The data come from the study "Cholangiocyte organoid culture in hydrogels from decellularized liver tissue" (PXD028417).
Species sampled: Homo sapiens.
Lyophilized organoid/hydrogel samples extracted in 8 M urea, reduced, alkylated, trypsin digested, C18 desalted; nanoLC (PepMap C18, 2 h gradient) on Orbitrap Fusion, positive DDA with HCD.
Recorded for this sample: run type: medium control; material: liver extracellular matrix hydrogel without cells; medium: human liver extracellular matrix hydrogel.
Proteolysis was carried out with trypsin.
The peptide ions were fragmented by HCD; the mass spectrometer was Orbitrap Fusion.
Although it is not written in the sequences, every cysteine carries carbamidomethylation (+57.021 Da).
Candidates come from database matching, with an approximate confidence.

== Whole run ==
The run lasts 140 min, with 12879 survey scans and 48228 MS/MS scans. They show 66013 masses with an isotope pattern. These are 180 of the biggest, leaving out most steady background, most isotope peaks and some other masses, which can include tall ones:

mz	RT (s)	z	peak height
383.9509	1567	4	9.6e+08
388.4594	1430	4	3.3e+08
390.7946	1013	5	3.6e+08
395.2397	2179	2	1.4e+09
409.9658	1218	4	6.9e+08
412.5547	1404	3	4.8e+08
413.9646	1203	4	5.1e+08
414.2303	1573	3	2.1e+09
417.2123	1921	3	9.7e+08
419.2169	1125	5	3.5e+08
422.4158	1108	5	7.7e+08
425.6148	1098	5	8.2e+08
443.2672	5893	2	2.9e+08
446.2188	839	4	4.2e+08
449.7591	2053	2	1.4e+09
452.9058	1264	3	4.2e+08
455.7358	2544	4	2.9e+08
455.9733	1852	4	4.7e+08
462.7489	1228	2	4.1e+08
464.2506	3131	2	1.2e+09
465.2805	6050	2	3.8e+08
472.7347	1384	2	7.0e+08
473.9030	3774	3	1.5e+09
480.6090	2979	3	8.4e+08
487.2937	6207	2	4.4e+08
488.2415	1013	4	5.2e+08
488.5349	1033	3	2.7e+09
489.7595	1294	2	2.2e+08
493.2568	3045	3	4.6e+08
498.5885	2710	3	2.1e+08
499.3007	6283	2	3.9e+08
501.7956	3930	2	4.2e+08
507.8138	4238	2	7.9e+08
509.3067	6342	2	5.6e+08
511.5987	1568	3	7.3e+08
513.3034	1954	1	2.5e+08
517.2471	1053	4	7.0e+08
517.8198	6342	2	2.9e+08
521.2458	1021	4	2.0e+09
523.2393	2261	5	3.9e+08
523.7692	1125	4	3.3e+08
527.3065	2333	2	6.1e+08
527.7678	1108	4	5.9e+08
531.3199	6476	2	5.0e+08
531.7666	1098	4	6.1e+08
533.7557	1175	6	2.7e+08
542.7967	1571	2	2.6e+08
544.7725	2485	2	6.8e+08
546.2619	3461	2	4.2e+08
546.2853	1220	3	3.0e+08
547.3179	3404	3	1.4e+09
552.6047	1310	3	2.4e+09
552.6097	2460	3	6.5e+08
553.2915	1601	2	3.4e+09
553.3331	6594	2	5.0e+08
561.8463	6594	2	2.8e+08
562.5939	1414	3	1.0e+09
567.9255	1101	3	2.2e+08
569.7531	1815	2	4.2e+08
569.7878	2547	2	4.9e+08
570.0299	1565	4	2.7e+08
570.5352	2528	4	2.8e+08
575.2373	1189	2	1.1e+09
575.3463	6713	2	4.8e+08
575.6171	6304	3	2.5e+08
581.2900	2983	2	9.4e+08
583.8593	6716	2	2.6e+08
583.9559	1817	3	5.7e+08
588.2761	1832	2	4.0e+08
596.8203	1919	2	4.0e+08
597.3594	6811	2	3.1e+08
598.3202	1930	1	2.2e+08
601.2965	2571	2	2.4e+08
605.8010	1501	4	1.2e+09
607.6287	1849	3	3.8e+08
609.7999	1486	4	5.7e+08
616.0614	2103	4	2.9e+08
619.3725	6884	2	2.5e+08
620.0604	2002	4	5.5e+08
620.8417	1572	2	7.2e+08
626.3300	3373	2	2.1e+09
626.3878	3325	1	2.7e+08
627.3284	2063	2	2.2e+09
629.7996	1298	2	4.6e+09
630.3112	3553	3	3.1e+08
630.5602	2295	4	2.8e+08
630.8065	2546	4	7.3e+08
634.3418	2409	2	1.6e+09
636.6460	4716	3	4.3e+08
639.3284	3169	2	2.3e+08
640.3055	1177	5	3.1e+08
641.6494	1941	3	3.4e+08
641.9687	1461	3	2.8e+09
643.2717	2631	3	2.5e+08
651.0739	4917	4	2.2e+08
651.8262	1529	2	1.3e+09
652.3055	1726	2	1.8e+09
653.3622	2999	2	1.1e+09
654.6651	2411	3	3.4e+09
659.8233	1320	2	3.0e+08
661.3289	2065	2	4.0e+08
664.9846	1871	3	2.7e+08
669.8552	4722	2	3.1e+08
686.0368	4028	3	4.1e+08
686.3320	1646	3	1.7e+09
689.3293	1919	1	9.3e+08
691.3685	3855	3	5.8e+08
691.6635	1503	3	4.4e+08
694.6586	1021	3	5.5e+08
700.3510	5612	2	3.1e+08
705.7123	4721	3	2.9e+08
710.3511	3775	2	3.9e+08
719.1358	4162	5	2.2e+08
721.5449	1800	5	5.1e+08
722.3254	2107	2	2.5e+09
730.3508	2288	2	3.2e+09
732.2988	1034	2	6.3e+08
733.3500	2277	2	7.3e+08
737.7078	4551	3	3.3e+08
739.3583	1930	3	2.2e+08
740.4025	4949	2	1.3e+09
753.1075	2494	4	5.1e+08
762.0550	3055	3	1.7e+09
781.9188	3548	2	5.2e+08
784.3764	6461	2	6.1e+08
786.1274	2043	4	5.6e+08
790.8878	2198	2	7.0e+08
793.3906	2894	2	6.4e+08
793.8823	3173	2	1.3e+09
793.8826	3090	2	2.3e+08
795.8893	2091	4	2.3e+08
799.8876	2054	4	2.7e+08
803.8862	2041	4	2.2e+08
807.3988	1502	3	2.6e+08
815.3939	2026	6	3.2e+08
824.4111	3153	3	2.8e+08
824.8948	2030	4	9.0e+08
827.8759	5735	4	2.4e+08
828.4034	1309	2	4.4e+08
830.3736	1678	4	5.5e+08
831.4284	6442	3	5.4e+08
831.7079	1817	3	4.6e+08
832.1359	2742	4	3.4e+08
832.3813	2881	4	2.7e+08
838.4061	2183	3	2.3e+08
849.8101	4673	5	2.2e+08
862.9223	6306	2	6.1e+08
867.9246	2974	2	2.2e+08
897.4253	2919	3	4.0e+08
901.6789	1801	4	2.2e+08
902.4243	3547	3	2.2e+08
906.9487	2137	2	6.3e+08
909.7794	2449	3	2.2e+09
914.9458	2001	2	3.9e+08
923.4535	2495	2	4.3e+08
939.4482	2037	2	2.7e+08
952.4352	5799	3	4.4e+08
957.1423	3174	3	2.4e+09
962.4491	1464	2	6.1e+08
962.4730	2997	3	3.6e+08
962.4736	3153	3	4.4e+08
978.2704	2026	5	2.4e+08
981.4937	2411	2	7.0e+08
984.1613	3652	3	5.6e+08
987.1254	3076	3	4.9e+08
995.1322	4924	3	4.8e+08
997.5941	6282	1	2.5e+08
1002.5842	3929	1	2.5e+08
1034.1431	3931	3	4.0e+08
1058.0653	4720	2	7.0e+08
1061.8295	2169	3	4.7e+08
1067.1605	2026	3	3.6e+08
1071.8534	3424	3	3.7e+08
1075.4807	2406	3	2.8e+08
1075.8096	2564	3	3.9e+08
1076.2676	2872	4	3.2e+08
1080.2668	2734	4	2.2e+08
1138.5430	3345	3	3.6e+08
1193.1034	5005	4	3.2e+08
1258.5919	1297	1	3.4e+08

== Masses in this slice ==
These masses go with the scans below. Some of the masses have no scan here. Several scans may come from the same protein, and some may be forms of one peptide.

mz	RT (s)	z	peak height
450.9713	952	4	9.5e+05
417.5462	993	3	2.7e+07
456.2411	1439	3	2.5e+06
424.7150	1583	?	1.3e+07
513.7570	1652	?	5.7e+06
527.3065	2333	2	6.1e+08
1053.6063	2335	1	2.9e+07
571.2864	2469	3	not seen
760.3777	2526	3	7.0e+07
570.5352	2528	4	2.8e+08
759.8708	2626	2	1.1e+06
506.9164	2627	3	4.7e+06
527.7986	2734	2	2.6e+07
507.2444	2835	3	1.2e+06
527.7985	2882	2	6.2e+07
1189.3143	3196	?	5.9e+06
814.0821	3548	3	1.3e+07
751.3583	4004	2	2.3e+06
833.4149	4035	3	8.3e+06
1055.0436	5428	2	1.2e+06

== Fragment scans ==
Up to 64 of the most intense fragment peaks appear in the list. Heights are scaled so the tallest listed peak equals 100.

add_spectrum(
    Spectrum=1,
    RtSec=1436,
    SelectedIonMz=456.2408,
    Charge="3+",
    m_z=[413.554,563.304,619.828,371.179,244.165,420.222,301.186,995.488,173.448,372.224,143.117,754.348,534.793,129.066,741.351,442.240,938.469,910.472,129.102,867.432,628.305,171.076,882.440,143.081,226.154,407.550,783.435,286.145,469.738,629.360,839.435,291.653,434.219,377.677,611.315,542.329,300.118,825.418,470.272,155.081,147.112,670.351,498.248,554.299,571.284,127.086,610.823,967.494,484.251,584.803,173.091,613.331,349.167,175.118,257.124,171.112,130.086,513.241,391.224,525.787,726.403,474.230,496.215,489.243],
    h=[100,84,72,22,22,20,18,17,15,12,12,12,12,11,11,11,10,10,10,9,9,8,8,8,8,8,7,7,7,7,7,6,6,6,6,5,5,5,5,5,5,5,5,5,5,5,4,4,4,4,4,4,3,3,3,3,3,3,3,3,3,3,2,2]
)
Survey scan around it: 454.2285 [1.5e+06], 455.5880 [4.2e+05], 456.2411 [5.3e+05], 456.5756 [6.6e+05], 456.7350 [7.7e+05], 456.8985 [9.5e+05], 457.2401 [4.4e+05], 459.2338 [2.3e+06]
Peptide call: GAP[+15.9949]GERGPSGLAGPK
Confidence in the match: 90%
Protein: Collagen alpha-1(II) chain (COL2A1, P02458)
Explained peaks:
147.112 y1
244.165 y2
301.186 y3
372.224 y4
542.329 y6
629.360 y7
783.435 y9
470.272 y10^2
534.793 y11^2
563.304 y12^2
619.828 y13^2
413.554 y13^3
129.066 b2
995.488 b11
498.248 b11^2
129.102 y1-18
130.086 y1-17
226.154 y2-18
525.787 y11-18^2
554.299 y12-18^2
610.823 y13-18^2
611.315 y13-17^2
489.243 b11-18^2
967.494 a11
127.086 int GP-28
143.081 int P[+15.9949]G-28
143.117 int GL-28
155.081 int GP
171.076 int P[+15.9949]G
171.112 int GL
300.118 int P[+15.9949]GE
513.241 int P[+15.9949]GERG

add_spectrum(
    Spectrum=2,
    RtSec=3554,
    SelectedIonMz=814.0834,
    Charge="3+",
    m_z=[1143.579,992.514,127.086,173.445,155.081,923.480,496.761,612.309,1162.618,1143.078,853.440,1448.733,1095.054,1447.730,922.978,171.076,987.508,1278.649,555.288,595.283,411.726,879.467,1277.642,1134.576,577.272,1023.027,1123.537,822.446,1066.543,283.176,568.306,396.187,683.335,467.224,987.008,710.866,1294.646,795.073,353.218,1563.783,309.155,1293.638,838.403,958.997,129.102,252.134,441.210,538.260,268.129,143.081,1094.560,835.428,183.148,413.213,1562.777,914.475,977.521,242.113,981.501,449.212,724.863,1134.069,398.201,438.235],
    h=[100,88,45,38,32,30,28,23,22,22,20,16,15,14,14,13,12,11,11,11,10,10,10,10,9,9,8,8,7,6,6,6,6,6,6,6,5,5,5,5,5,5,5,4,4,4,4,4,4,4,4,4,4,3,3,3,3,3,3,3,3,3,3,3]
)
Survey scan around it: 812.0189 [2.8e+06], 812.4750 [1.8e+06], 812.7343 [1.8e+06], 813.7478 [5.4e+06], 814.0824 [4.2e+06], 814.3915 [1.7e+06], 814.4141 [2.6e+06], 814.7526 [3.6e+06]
Peptide call: no reliable match

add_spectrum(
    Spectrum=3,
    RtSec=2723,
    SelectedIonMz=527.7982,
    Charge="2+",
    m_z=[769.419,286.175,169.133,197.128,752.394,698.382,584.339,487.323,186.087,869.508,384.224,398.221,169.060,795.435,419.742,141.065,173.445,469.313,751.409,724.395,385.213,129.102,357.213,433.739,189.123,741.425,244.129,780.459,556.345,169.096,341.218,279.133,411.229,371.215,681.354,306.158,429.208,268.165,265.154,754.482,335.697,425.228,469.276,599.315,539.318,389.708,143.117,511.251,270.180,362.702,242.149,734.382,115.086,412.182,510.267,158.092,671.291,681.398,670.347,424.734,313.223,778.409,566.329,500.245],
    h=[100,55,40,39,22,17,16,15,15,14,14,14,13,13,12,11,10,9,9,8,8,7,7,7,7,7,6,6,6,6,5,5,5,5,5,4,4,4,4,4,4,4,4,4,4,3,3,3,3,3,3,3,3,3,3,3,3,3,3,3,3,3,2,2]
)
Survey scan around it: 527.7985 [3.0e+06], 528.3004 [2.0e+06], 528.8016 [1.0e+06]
Peptide call: ANN[+0.9840]KVGLAPVA
Confidence in the match: 99%
Protein: Pepsin A (PGA, P00791, Sus scrofa), a common contaminant
Explained peaks:
189.123 y2
286.175 y3
357.213 y4
754.482 y8
869.508 y9
186.087 b2
429.208 b4
698.382 b7
769.419 b8
385.213 b8^2
433.739 b9^2
268.165 y3-18
169.060 b2-17
412.182 b4-17
510.267 b5-18
511.251 b5-17
681.354 b7-17
751.409 b8-18
752.394 b8-17
424.734 b9-18^2
425.228 b9-17^2
158.092 a2
741.425 a8
169.096 int AP
169.133 int PV-28
197.128 int PV
242.149 int GLA
244.129 int N[+0.9840]K
270.180 int VGL
341.218 int VGLA

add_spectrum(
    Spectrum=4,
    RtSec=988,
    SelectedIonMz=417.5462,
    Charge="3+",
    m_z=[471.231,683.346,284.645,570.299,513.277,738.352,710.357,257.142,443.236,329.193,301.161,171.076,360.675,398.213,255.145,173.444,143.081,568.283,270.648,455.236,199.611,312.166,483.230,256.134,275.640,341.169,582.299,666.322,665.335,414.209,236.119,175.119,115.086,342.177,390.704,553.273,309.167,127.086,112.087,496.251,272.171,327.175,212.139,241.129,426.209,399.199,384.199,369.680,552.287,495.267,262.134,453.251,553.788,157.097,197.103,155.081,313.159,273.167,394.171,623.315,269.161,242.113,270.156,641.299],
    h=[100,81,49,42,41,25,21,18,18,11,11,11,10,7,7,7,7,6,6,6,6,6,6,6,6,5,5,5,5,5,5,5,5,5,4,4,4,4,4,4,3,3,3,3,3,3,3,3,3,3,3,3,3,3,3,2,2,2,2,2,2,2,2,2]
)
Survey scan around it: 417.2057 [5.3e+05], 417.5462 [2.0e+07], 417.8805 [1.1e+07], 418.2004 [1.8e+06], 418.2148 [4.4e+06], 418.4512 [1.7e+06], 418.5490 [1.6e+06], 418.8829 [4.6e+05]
Peptide call: AGERGPPGPQ[+0.9840]GAR
Confidence in the match: 30%
Protein: Collagen alpha-1(II) chain (COL2A1, P02458), if the peptide is right
Explained peaks:
175.119 y1
683.346 y7
342.177 y7^2
390.704 y8^2
414.209 b4
471.231 b5
236.119 b5^2
568.283 b6
284.645 b6^2
665.335 b7
666.322 y7-17
553.273 y11-17^2
275.640 b6-18^2
443.236 a5
127.086 int GP-28
155.081 int GP
112.087 R-17 immonium

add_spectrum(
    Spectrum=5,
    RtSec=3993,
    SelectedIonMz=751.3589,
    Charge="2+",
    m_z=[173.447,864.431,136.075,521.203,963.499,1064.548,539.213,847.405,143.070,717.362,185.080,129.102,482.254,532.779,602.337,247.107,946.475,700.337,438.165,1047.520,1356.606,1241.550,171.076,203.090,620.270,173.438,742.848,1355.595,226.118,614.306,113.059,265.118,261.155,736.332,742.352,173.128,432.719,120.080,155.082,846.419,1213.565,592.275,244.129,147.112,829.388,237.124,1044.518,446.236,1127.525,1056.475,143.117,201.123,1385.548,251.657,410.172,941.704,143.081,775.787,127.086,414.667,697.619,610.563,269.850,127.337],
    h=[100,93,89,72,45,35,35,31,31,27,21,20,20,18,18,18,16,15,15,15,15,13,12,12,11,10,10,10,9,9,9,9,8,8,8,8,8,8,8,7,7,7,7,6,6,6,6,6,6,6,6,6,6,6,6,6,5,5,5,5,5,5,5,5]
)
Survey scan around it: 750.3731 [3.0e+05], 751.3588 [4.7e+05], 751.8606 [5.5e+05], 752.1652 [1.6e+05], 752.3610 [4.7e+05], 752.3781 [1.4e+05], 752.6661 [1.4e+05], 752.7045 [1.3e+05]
Peptide call: [-17.0265]-QYYTVFDRANNK
Confidence in the match: 99%
Protein: Pepsin A (PGA, P00791, Sus scrofa), a common contaminant
Explained peaks:
147.112 y1
261.155 y2
446.236 y4
602.337 y5
717.362 y6
864.431 y7
432.719 y7^2
963.499 y8
482.254 y8^2
1064.548 y9
532.779 y9^2
614.306 y10^2
438.165 b3
539.213 b4
1056.475 b8
1241.550 b10
1355.595 b11
129.102 y1-18
244.129 y2-17
700.337 y6-17
846.419 y7-18
847.405 y7-17
946.475 y8-17
1047.520 y9-17
521.203 b4-18
620.270 b5-18
247.107 a2
410.172 a3
1213.565 a10
742.352 p-18^2
742.848 p-17^2
173.128 int TV-28
201.123 int TV
237.124 int YT-28
265.118 int YT
120.080 F immonium
136.075 Y immonium
1356.606 b11 13C

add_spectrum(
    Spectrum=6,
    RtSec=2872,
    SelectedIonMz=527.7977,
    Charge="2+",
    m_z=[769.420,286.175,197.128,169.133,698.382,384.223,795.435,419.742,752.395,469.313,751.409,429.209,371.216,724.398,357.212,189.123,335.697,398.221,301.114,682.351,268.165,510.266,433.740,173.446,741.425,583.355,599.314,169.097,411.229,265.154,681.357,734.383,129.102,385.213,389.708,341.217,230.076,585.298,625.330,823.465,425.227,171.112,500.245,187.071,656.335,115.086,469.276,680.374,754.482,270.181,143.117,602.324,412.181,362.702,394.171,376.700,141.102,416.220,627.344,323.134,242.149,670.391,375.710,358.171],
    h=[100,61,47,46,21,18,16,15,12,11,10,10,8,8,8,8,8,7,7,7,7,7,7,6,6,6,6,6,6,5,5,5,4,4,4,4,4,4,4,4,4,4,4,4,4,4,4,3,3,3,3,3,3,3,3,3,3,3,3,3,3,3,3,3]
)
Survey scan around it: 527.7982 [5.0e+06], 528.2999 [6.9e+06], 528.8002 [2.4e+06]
The same precursor as scan 3, but 2 min later. A modification may sit on another residue here, which would move the fragments between the two sites. Recurring here: that scan's b7, b8, b8^2, b9^2, y2, y3, y4 and y8.
Peptide call: AN[+0.9840]NKVGLAPVA
Confidence in the match: 95%
Protein: Pepsin A (PGA, P00791, Sus scrofa), a common contaminant
Explained peaks:
189.123 y2
286.175 y3
357.212 y4
754.482 y8
187.071 b2
301.114 b3
429.209 b4
585.298 b6
698.382 b7
769.420 b8
385.213 b8^2
433.740 b9^2
171.112 y2-18
268.165 y3-18
412.181 b4-17
510.266 b5-18
680.374 b7-18
681.357 b7-17
751.409 b8-18
752.395 b8-17
376.700 b8-17^2
425.227 b9-17^2
670.391 a7
741.425 a8
141.102 int AP-28
169.097 int AP
169.133 int PV-28
197.128 int PV
230.076 int N[+0.9840]N
242.149 int GLA
270.181 int VGL
341.217 int VGLA
358.171 int N[+0.9840]NK

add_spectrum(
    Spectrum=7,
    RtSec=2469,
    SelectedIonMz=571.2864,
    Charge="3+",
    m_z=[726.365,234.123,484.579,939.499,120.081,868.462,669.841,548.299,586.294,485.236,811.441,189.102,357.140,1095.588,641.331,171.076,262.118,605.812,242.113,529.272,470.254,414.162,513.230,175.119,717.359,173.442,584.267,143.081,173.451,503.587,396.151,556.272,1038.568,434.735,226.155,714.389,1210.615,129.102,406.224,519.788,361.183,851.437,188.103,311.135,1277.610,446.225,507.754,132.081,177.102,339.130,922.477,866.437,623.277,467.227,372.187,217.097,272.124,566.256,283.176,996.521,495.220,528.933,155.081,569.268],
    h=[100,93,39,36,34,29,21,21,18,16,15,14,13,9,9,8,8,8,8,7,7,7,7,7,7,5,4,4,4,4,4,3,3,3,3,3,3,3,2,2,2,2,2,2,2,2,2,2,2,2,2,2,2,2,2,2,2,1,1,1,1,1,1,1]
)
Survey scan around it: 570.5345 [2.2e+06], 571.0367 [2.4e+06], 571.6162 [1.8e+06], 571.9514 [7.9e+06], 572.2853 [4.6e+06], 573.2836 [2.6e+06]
Peptide call: GFPGQ[+0.9840]DGLAGPKGAPGER
Confidence in the match: 85%
Protein: Collagen alpha-1(II) chain (COL2A1, P02458)
Explained peaks:
175.119 y1
361.183 y3
529.272 y5
586.294 y6
714.389 y7
811.441 y8
406.224 y8^2
868.462 y9
434.735 y9^2
939.499 y10
470.254 y10^2
569.268 y6-17
851.437 y9-17
922.477 y10-17
177.102 a2
283.176 int GPK
120.081 F immonium

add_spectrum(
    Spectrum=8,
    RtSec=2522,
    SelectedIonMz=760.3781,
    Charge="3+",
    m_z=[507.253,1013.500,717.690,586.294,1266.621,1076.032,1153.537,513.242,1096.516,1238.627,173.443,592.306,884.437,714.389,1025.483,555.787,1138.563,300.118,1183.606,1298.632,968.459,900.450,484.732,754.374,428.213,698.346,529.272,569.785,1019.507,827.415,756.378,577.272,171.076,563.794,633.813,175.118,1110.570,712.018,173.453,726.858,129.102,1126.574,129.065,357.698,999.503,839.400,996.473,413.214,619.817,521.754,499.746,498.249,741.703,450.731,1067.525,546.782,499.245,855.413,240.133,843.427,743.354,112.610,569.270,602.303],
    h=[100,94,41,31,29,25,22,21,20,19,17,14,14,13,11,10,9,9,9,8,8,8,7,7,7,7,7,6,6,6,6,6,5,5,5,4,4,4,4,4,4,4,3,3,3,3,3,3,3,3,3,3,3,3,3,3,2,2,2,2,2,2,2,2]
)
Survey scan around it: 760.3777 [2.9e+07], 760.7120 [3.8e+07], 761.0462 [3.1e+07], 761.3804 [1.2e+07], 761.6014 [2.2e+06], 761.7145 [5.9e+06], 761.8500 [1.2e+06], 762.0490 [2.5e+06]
Peptide call: GAP[+15.9949]GNRGFPGQDGLAGPKGAPGER
Confidence in the match: 40%
Protein: Collagen alpha-1(II) chain (COL2A1, P02458), if the peptide is right
Explained peaks:
175.118 y1
529.272 y5
586.294 y6
714.389 y7
357.698 y7^2
827.415 y17^2
1019.507 y21^2
1076.032 y22^2
717.690 y22^3
129.065 b2
569.270 b6
1067.525 y22-17^2
754.374 p-18^3

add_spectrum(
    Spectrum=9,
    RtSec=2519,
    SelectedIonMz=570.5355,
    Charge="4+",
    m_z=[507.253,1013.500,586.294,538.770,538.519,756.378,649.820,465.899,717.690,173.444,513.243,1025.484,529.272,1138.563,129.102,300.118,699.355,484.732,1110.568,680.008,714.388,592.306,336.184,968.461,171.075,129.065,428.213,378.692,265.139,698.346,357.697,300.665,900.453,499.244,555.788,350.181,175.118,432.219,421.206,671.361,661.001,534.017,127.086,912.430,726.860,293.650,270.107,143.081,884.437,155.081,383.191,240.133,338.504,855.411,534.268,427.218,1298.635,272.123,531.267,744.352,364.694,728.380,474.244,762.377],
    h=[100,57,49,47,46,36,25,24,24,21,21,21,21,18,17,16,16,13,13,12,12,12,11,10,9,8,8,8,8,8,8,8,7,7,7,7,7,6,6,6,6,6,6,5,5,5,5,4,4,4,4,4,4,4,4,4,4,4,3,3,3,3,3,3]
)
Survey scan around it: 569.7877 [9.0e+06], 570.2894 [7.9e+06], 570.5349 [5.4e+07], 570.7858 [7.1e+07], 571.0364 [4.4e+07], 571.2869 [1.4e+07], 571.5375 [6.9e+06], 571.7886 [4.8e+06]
Peptide call: no peptide assigned

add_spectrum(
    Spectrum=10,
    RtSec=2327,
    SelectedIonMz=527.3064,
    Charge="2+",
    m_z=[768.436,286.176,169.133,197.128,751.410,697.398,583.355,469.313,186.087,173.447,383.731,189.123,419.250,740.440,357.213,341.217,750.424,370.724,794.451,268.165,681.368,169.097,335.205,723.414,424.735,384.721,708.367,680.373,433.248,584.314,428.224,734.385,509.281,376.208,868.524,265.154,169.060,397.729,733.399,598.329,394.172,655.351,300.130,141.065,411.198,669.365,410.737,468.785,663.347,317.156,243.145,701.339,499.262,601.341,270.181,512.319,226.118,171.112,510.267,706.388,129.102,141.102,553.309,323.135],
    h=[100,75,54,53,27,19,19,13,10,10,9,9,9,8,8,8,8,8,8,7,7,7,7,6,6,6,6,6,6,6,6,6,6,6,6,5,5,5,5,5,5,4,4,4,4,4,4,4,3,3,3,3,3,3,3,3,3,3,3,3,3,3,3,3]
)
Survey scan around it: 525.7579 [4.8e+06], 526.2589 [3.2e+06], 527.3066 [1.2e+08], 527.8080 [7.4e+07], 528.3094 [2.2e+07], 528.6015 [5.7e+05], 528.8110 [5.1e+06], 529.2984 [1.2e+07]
Compared with scan 6, this peptide measures about 0.98 Da lighter. Recurring here: scan 6's y2, y3 and y4. Moved by the same mass: scan 6's b2 to 186.087, b3 to 300.130, b4 to 428.224, b6 to 584.314, b7 to 697.398.
Peptide call: ANNKVGLAPVA
Confidence in the match: 99%
Protein: Pepsin A (PGA, P00791, Sus scrofa), a common contaminant
Explained peaks:
189.123 y2
286.176 y3
357.213 y4
868.524 y9
186.087 b2
300.130 b3
428.224 b4
584.314 b6
697.398 b7
768.436 b8
384.721 b8^2
433.248 b9^2
171.112 y2-18
268.165 y3-18
169.060 b2-17
411.198 b4-17
509.281 b5-18
510.267 b5-17
680.373 b7-17
750.424 b8-18
751.410 b8-17
376.208 b8-17^2
424.735 b9-17^2
740.440 a8
141.102 int AP-28
169.097 int AP
169.133 int PV-28
197.128 int PV
243.145 int NK
270.181 int VGL
341.217 int VGLA

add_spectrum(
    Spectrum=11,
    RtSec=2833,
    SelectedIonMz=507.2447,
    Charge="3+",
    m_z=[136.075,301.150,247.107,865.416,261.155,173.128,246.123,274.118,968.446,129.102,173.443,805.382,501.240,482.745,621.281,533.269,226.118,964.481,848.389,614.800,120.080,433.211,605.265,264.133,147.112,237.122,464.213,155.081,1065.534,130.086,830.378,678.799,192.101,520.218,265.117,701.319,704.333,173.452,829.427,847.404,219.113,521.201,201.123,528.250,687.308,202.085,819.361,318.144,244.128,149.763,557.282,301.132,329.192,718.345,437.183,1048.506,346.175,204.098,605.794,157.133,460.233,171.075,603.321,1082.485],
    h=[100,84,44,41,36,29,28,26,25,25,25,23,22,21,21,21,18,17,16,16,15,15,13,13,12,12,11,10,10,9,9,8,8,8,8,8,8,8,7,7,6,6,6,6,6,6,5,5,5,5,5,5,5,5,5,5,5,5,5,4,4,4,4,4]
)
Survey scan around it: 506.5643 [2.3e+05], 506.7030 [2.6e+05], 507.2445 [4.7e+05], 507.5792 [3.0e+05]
Peptide call: QYYTVFDRAN[+0.9840]NK
Confidence in the match: 95%
Protein: Pepsin A (PGA, P00791, Sus scrofa), a common contaminant
Explained peaks:
147.112 y1
261.155 y2
603.321 y5
718.345 y6
865.416 y7
433.211 y7^2
964.481 y8
482.745 y8^2
1065.534 y9
533.269 y9^2
614.800 y10^2
687.308 b11^2
129.102 y1-18
130.086 y1-17
244.128 y2-17
701.319 y6-17
847.404 y7-18
848.389 y7-17
1048.506 y9-17
605.794 y10-18^2
274.118 b2-18
437.183 b3-18
528.250 b8-18^2
621.281 b10-18^2
678.799 b11-17^2
264.133 a2
501.240 p-18^3
173.128 int TV-28
201.123 int TV
237.122 int YT-28
247.107 int YT-18
265.117 int YT
120.080 F immonium
136.075 Y immonium

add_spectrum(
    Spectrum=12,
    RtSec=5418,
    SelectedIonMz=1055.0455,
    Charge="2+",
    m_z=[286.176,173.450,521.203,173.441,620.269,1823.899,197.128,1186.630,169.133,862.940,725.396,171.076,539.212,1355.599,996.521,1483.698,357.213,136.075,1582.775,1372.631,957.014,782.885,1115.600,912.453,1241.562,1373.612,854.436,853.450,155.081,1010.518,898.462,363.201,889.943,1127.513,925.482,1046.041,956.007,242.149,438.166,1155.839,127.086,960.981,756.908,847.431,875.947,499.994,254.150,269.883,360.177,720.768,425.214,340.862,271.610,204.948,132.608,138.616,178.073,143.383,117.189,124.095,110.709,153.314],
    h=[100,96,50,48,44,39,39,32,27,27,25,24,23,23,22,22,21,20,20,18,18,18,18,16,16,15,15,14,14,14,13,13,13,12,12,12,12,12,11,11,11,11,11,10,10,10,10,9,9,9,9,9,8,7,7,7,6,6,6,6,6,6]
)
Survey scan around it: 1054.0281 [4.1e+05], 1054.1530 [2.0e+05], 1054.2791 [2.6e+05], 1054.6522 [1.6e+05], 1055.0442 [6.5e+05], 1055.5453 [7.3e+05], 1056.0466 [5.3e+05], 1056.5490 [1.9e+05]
Against scan 5, this peptide measures about 607.37 Da heavier. The peaks in common include scan 5's b3, b4, b10 and b11.
Peptide call: [-17.0265]-QYYTVFDRANNKVGLAPVA
Confidence in the match: 99%
Protein: Pepsin A (PGA, P00791, Sus scrofa), a common contaminant
Explained peaks:
286.176 y3
357.213 y4
438.166 b3
539.212 b4
1127.513 b9
1241.562 b10
1355.599 b11
1483.698 b12
1582.775 b13
1823.899 b16
912.453 b16^2
960.981 b17^2
1010.518 b18^2
521.203 b4-18
620.269 b5-18
782.885 b13-18^2
1046.041 p-18^2
242.149 int GLA
136.075 Y immonium

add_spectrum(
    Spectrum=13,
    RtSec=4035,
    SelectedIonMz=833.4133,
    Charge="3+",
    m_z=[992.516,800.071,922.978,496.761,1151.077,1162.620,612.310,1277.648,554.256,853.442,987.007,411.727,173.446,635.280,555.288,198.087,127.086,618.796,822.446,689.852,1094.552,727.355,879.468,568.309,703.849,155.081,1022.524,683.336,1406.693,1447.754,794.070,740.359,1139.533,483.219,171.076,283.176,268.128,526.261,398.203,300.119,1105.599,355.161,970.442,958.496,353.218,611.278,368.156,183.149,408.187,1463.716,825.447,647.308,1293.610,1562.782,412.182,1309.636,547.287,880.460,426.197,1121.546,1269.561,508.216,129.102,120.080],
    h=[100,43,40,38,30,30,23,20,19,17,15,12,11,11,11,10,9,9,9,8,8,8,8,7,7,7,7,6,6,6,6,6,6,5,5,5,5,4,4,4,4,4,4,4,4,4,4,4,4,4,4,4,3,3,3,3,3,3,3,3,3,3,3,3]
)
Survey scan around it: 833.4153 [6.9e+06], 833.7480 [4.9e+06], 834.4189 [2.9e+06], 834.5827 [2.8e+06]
Peptide call: GPP[+15.9949]GP[+15.9949]VGP[+15.9949]SGKDGANGIP[+15.9949]GPIGP[+15.9949]P[+15.9949]GPR
Confidence in the match: 10%
Runners-up: GPP[+15.9949]GP[+15.9949]VGP[+15.9949]SGKDGANGIP[+15.9949]GPIGPP[+15.9949]GP[+15.9949]R (confidence 10%)
Protein: Collagen alpha-1(II) chain (COL2A1, P02458), if the peptide is right
Explained peaks under the best match:
555.288 y5
612.310 y6
822.446 y8
411.727 y8^2
879.468 y9
992.516 y10
496.761 y10^2
1105.599 y11
1162.620 y12
155.081 b2
268.128 b3
127.086 a2
398.203 int NGIP[+15.9949]

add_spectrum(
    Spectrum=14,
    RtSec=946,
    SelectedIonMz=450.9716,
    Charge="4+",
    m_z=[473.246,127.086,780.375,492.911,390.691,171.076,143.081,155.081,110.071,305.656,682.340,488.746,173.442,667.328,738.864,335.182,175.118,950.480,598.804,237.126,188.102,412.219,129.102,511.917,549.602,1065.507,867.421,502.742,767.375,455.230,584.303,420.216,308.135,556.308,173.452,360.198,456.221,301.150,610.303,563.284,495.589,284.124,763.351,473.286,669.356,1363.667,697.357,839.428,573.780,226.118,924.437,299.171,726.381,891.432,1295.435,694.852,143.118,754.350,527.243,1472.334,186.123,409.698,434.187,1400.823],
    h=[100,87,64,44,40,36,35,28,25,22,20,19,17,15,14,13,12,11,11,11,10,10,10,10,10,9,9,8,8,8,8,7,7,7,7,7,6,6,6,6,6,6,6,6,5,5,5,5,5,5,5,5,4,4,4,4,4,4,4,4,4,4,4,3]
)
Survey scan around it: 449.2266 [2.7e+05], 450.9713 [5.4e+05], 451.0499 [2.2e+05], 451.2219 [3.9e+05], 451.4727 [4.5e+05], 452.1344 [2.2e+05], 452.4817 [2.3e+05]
Peptide call: GPP[+15.9949]GP[+15.9949]P[+15.9949]GKDGLP[+15.9949]GHP[+15.9949]GQR
Confidence in the match: 70%
Protein: Collagen alpha-1(V) chain (COL5A1, P20908) (or a close relative), if the peptide is right
Explained peaks:
175.118 y1
360.198 y3
473.246 y4
237.126 y4^2
610.303 y5
305.656 y5^2
667.328 y6
780.375 y7
390.691 y7^2
950.480 y9
1065.507 y10
1363.667 y13
682.340 y13^2
455.230 y13^3
738.864 y14^2
492.911 y14^3
767.375 y15^2
511.917 y15^3
549.602 y16^3
155.081 b2
456.221 y4-17
763.351 y7-17
502.742 b11-17^2
127.086 a2
143.081 int P[+15.9949]G-28
171.076 int P[+15.9949]G
186.123 int GK
284.124 int P[+15.9949]GP[+15.9949]
299.171 int P[+15.9949]GK
301.150 int GKD
308.135 int P[+15.9949]GH
412.219 int P[+15.9949]P[+15.9949]GK
527.243 int P[+15.9949]P[+15.9949]GKD
584.303 int P[+15.9949]GKDGL
110.071 H immonium

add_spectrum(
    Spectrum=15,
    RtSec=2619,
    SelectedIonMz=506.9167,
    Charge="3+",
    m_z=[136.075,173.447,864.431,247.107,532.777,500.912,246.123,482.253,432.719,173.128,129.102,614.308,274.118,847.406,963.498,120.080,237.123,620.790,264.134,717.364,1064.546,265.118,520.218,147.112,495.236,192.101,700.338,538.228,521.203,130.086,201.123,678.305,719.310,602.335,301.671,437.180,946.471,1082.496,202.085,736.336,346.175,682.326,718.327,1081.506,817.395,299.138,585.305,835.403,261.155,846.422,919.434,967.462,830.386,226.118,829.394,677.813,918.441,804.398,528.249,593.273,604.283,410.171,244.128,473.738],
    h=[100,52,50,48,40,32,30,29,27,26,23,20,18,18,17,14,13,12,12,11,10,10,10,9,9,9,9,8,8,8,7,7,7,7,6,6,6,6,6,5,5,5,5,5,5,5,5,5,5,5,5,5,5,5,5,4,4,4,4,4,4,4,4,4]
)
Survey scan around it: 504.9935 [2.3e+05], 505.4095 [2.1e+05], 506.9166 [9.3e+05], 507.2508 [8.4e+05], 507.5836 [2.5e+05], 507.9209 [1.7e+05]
Compared with scan 11, this peptide measures about 0.98 Da lighter. The peaks in common include that scan's y1 and y2. Shifted by that mass, divided by the ion's charge: that scan's y5 to 602.335, y6 to 717.364, y7 to 864.431, y7^2 to 432.719, y8 to 963.498.
Peptide call: QYYTVFDRANNK
Confidence in the match: 99%
Protein: Pepsin A (PGA, P00791, Sus scrofa), a common contaminant
Explained peaks:
147.112 y1
261.155 y2
602.335 y5
301.671 y5^2
717.364 y6
864.431 y7
432.719 y7^2
963.498 y8
482.253 y8^2
1064.546 y9
532.777 y9^2
614.308 y10^2
129.102 y1-18
130.086 y1-17
244.128 y2-17
585.305 y5-17
700.338 y6-17
846.422 y7-18
847.406 y7-17
946.471 y8-17
473.738 y8-17^2
274.118 b2-18
437.180 b3-18
538.228 b4-18
528.249 b8-18^2
620.790 b10-18^2
677.813 b11-18^2
678.305 b11-17^2
264.134 a2
500.912 p-18^3
173.128 int TV-28
201.123 int TV
237.123 int YT-28
247.107 int YT-18
265.118 int YT
120.080 F immonium
136.075 Y immonium

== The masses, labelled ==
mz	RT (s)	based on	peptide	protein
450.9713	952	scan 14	GPP[+15.9949]GP[+15.9949]P[+15.9949]GKDGLP[+15.9949]GHP[+15.9949]GQR (uncertain)	COL5A1 (or a close relative), if the peptide is right
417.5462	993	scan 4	AGERGPPGPQ[+0.9840]GAR (only a guess)	COL2A1, if the peptide is right
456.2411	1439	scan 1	GAP[+15.9949]GERGPSGLAGPK	COL2A1
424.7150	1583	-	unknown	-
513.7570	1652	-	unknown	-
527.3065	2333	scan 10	ANNKVGLAPVA	PGA of Sus scrofa, a contaminant
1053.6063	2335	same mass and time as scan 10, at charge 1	ANNKVGLAPVA	PGA of Sus scrofa, a contaminant
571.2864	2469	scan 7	GFPGQ[+0.9840]DGLAGPKGAPGER	COL2A1
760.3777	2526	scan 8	GAP[+15.9949]GNRGFPGQDGLAGPKGAPGER (only a guess)	COL2A1, if the peptide is right
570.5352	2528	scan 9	unknown	-
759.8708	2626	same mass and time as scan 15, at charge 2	QYYTVFDRANNK	PGA of Sus scrofa, a contaminant
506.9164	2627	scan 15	QYYTVFDRANNK	PGA of Sus scrofa, a contaminant
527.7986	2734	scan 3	ANN[+0.9840]KVGLAPVA	PGA of Sus scrofa, a contaminant
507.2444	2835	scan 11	QYYTVFDRAN[+0.9840]NK	PGA of Sus scrofa, a contaminant
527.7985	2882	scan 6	AN[+0.9840]NKVGLAPVA	PGA of Sus scrofa, a contaminant
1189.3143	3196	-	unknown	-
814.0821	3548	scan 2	unknown	-
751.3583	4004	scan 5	[-17.0265]-QYYTVFDRANNK	PGA of Sus scrofa, a contaminant
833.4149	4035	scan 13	GPP[+15.9949]GP[+15.9949]VGP[+15.9949]SGKDGANGIP[+15.9949]GPIGP[+15.9949]P[+15.9949]GPR (only a guess)	COL2A1, if the peptide is right
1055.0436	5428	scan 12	[-17.0265]-QYYTVFDRANNKVGLAPVA	PGA of Sus scrofa, a contaminant

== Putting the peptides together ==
- Scans 1 and 7: 2 peptides of Collagen alpha-1(II) chain (COL2A1, P02458). These scans cover residues 516-542 of its 1487 residues. Scans 4, 8 and 13 may belong here too.
- Scans 3, 5, 6, 10, 11, 12 and 15: 3 peptides of Pepsin A (PGA, P00791, Sus scrofa), a common contaminant. These scans cover residues 367-385 of its 385 residues.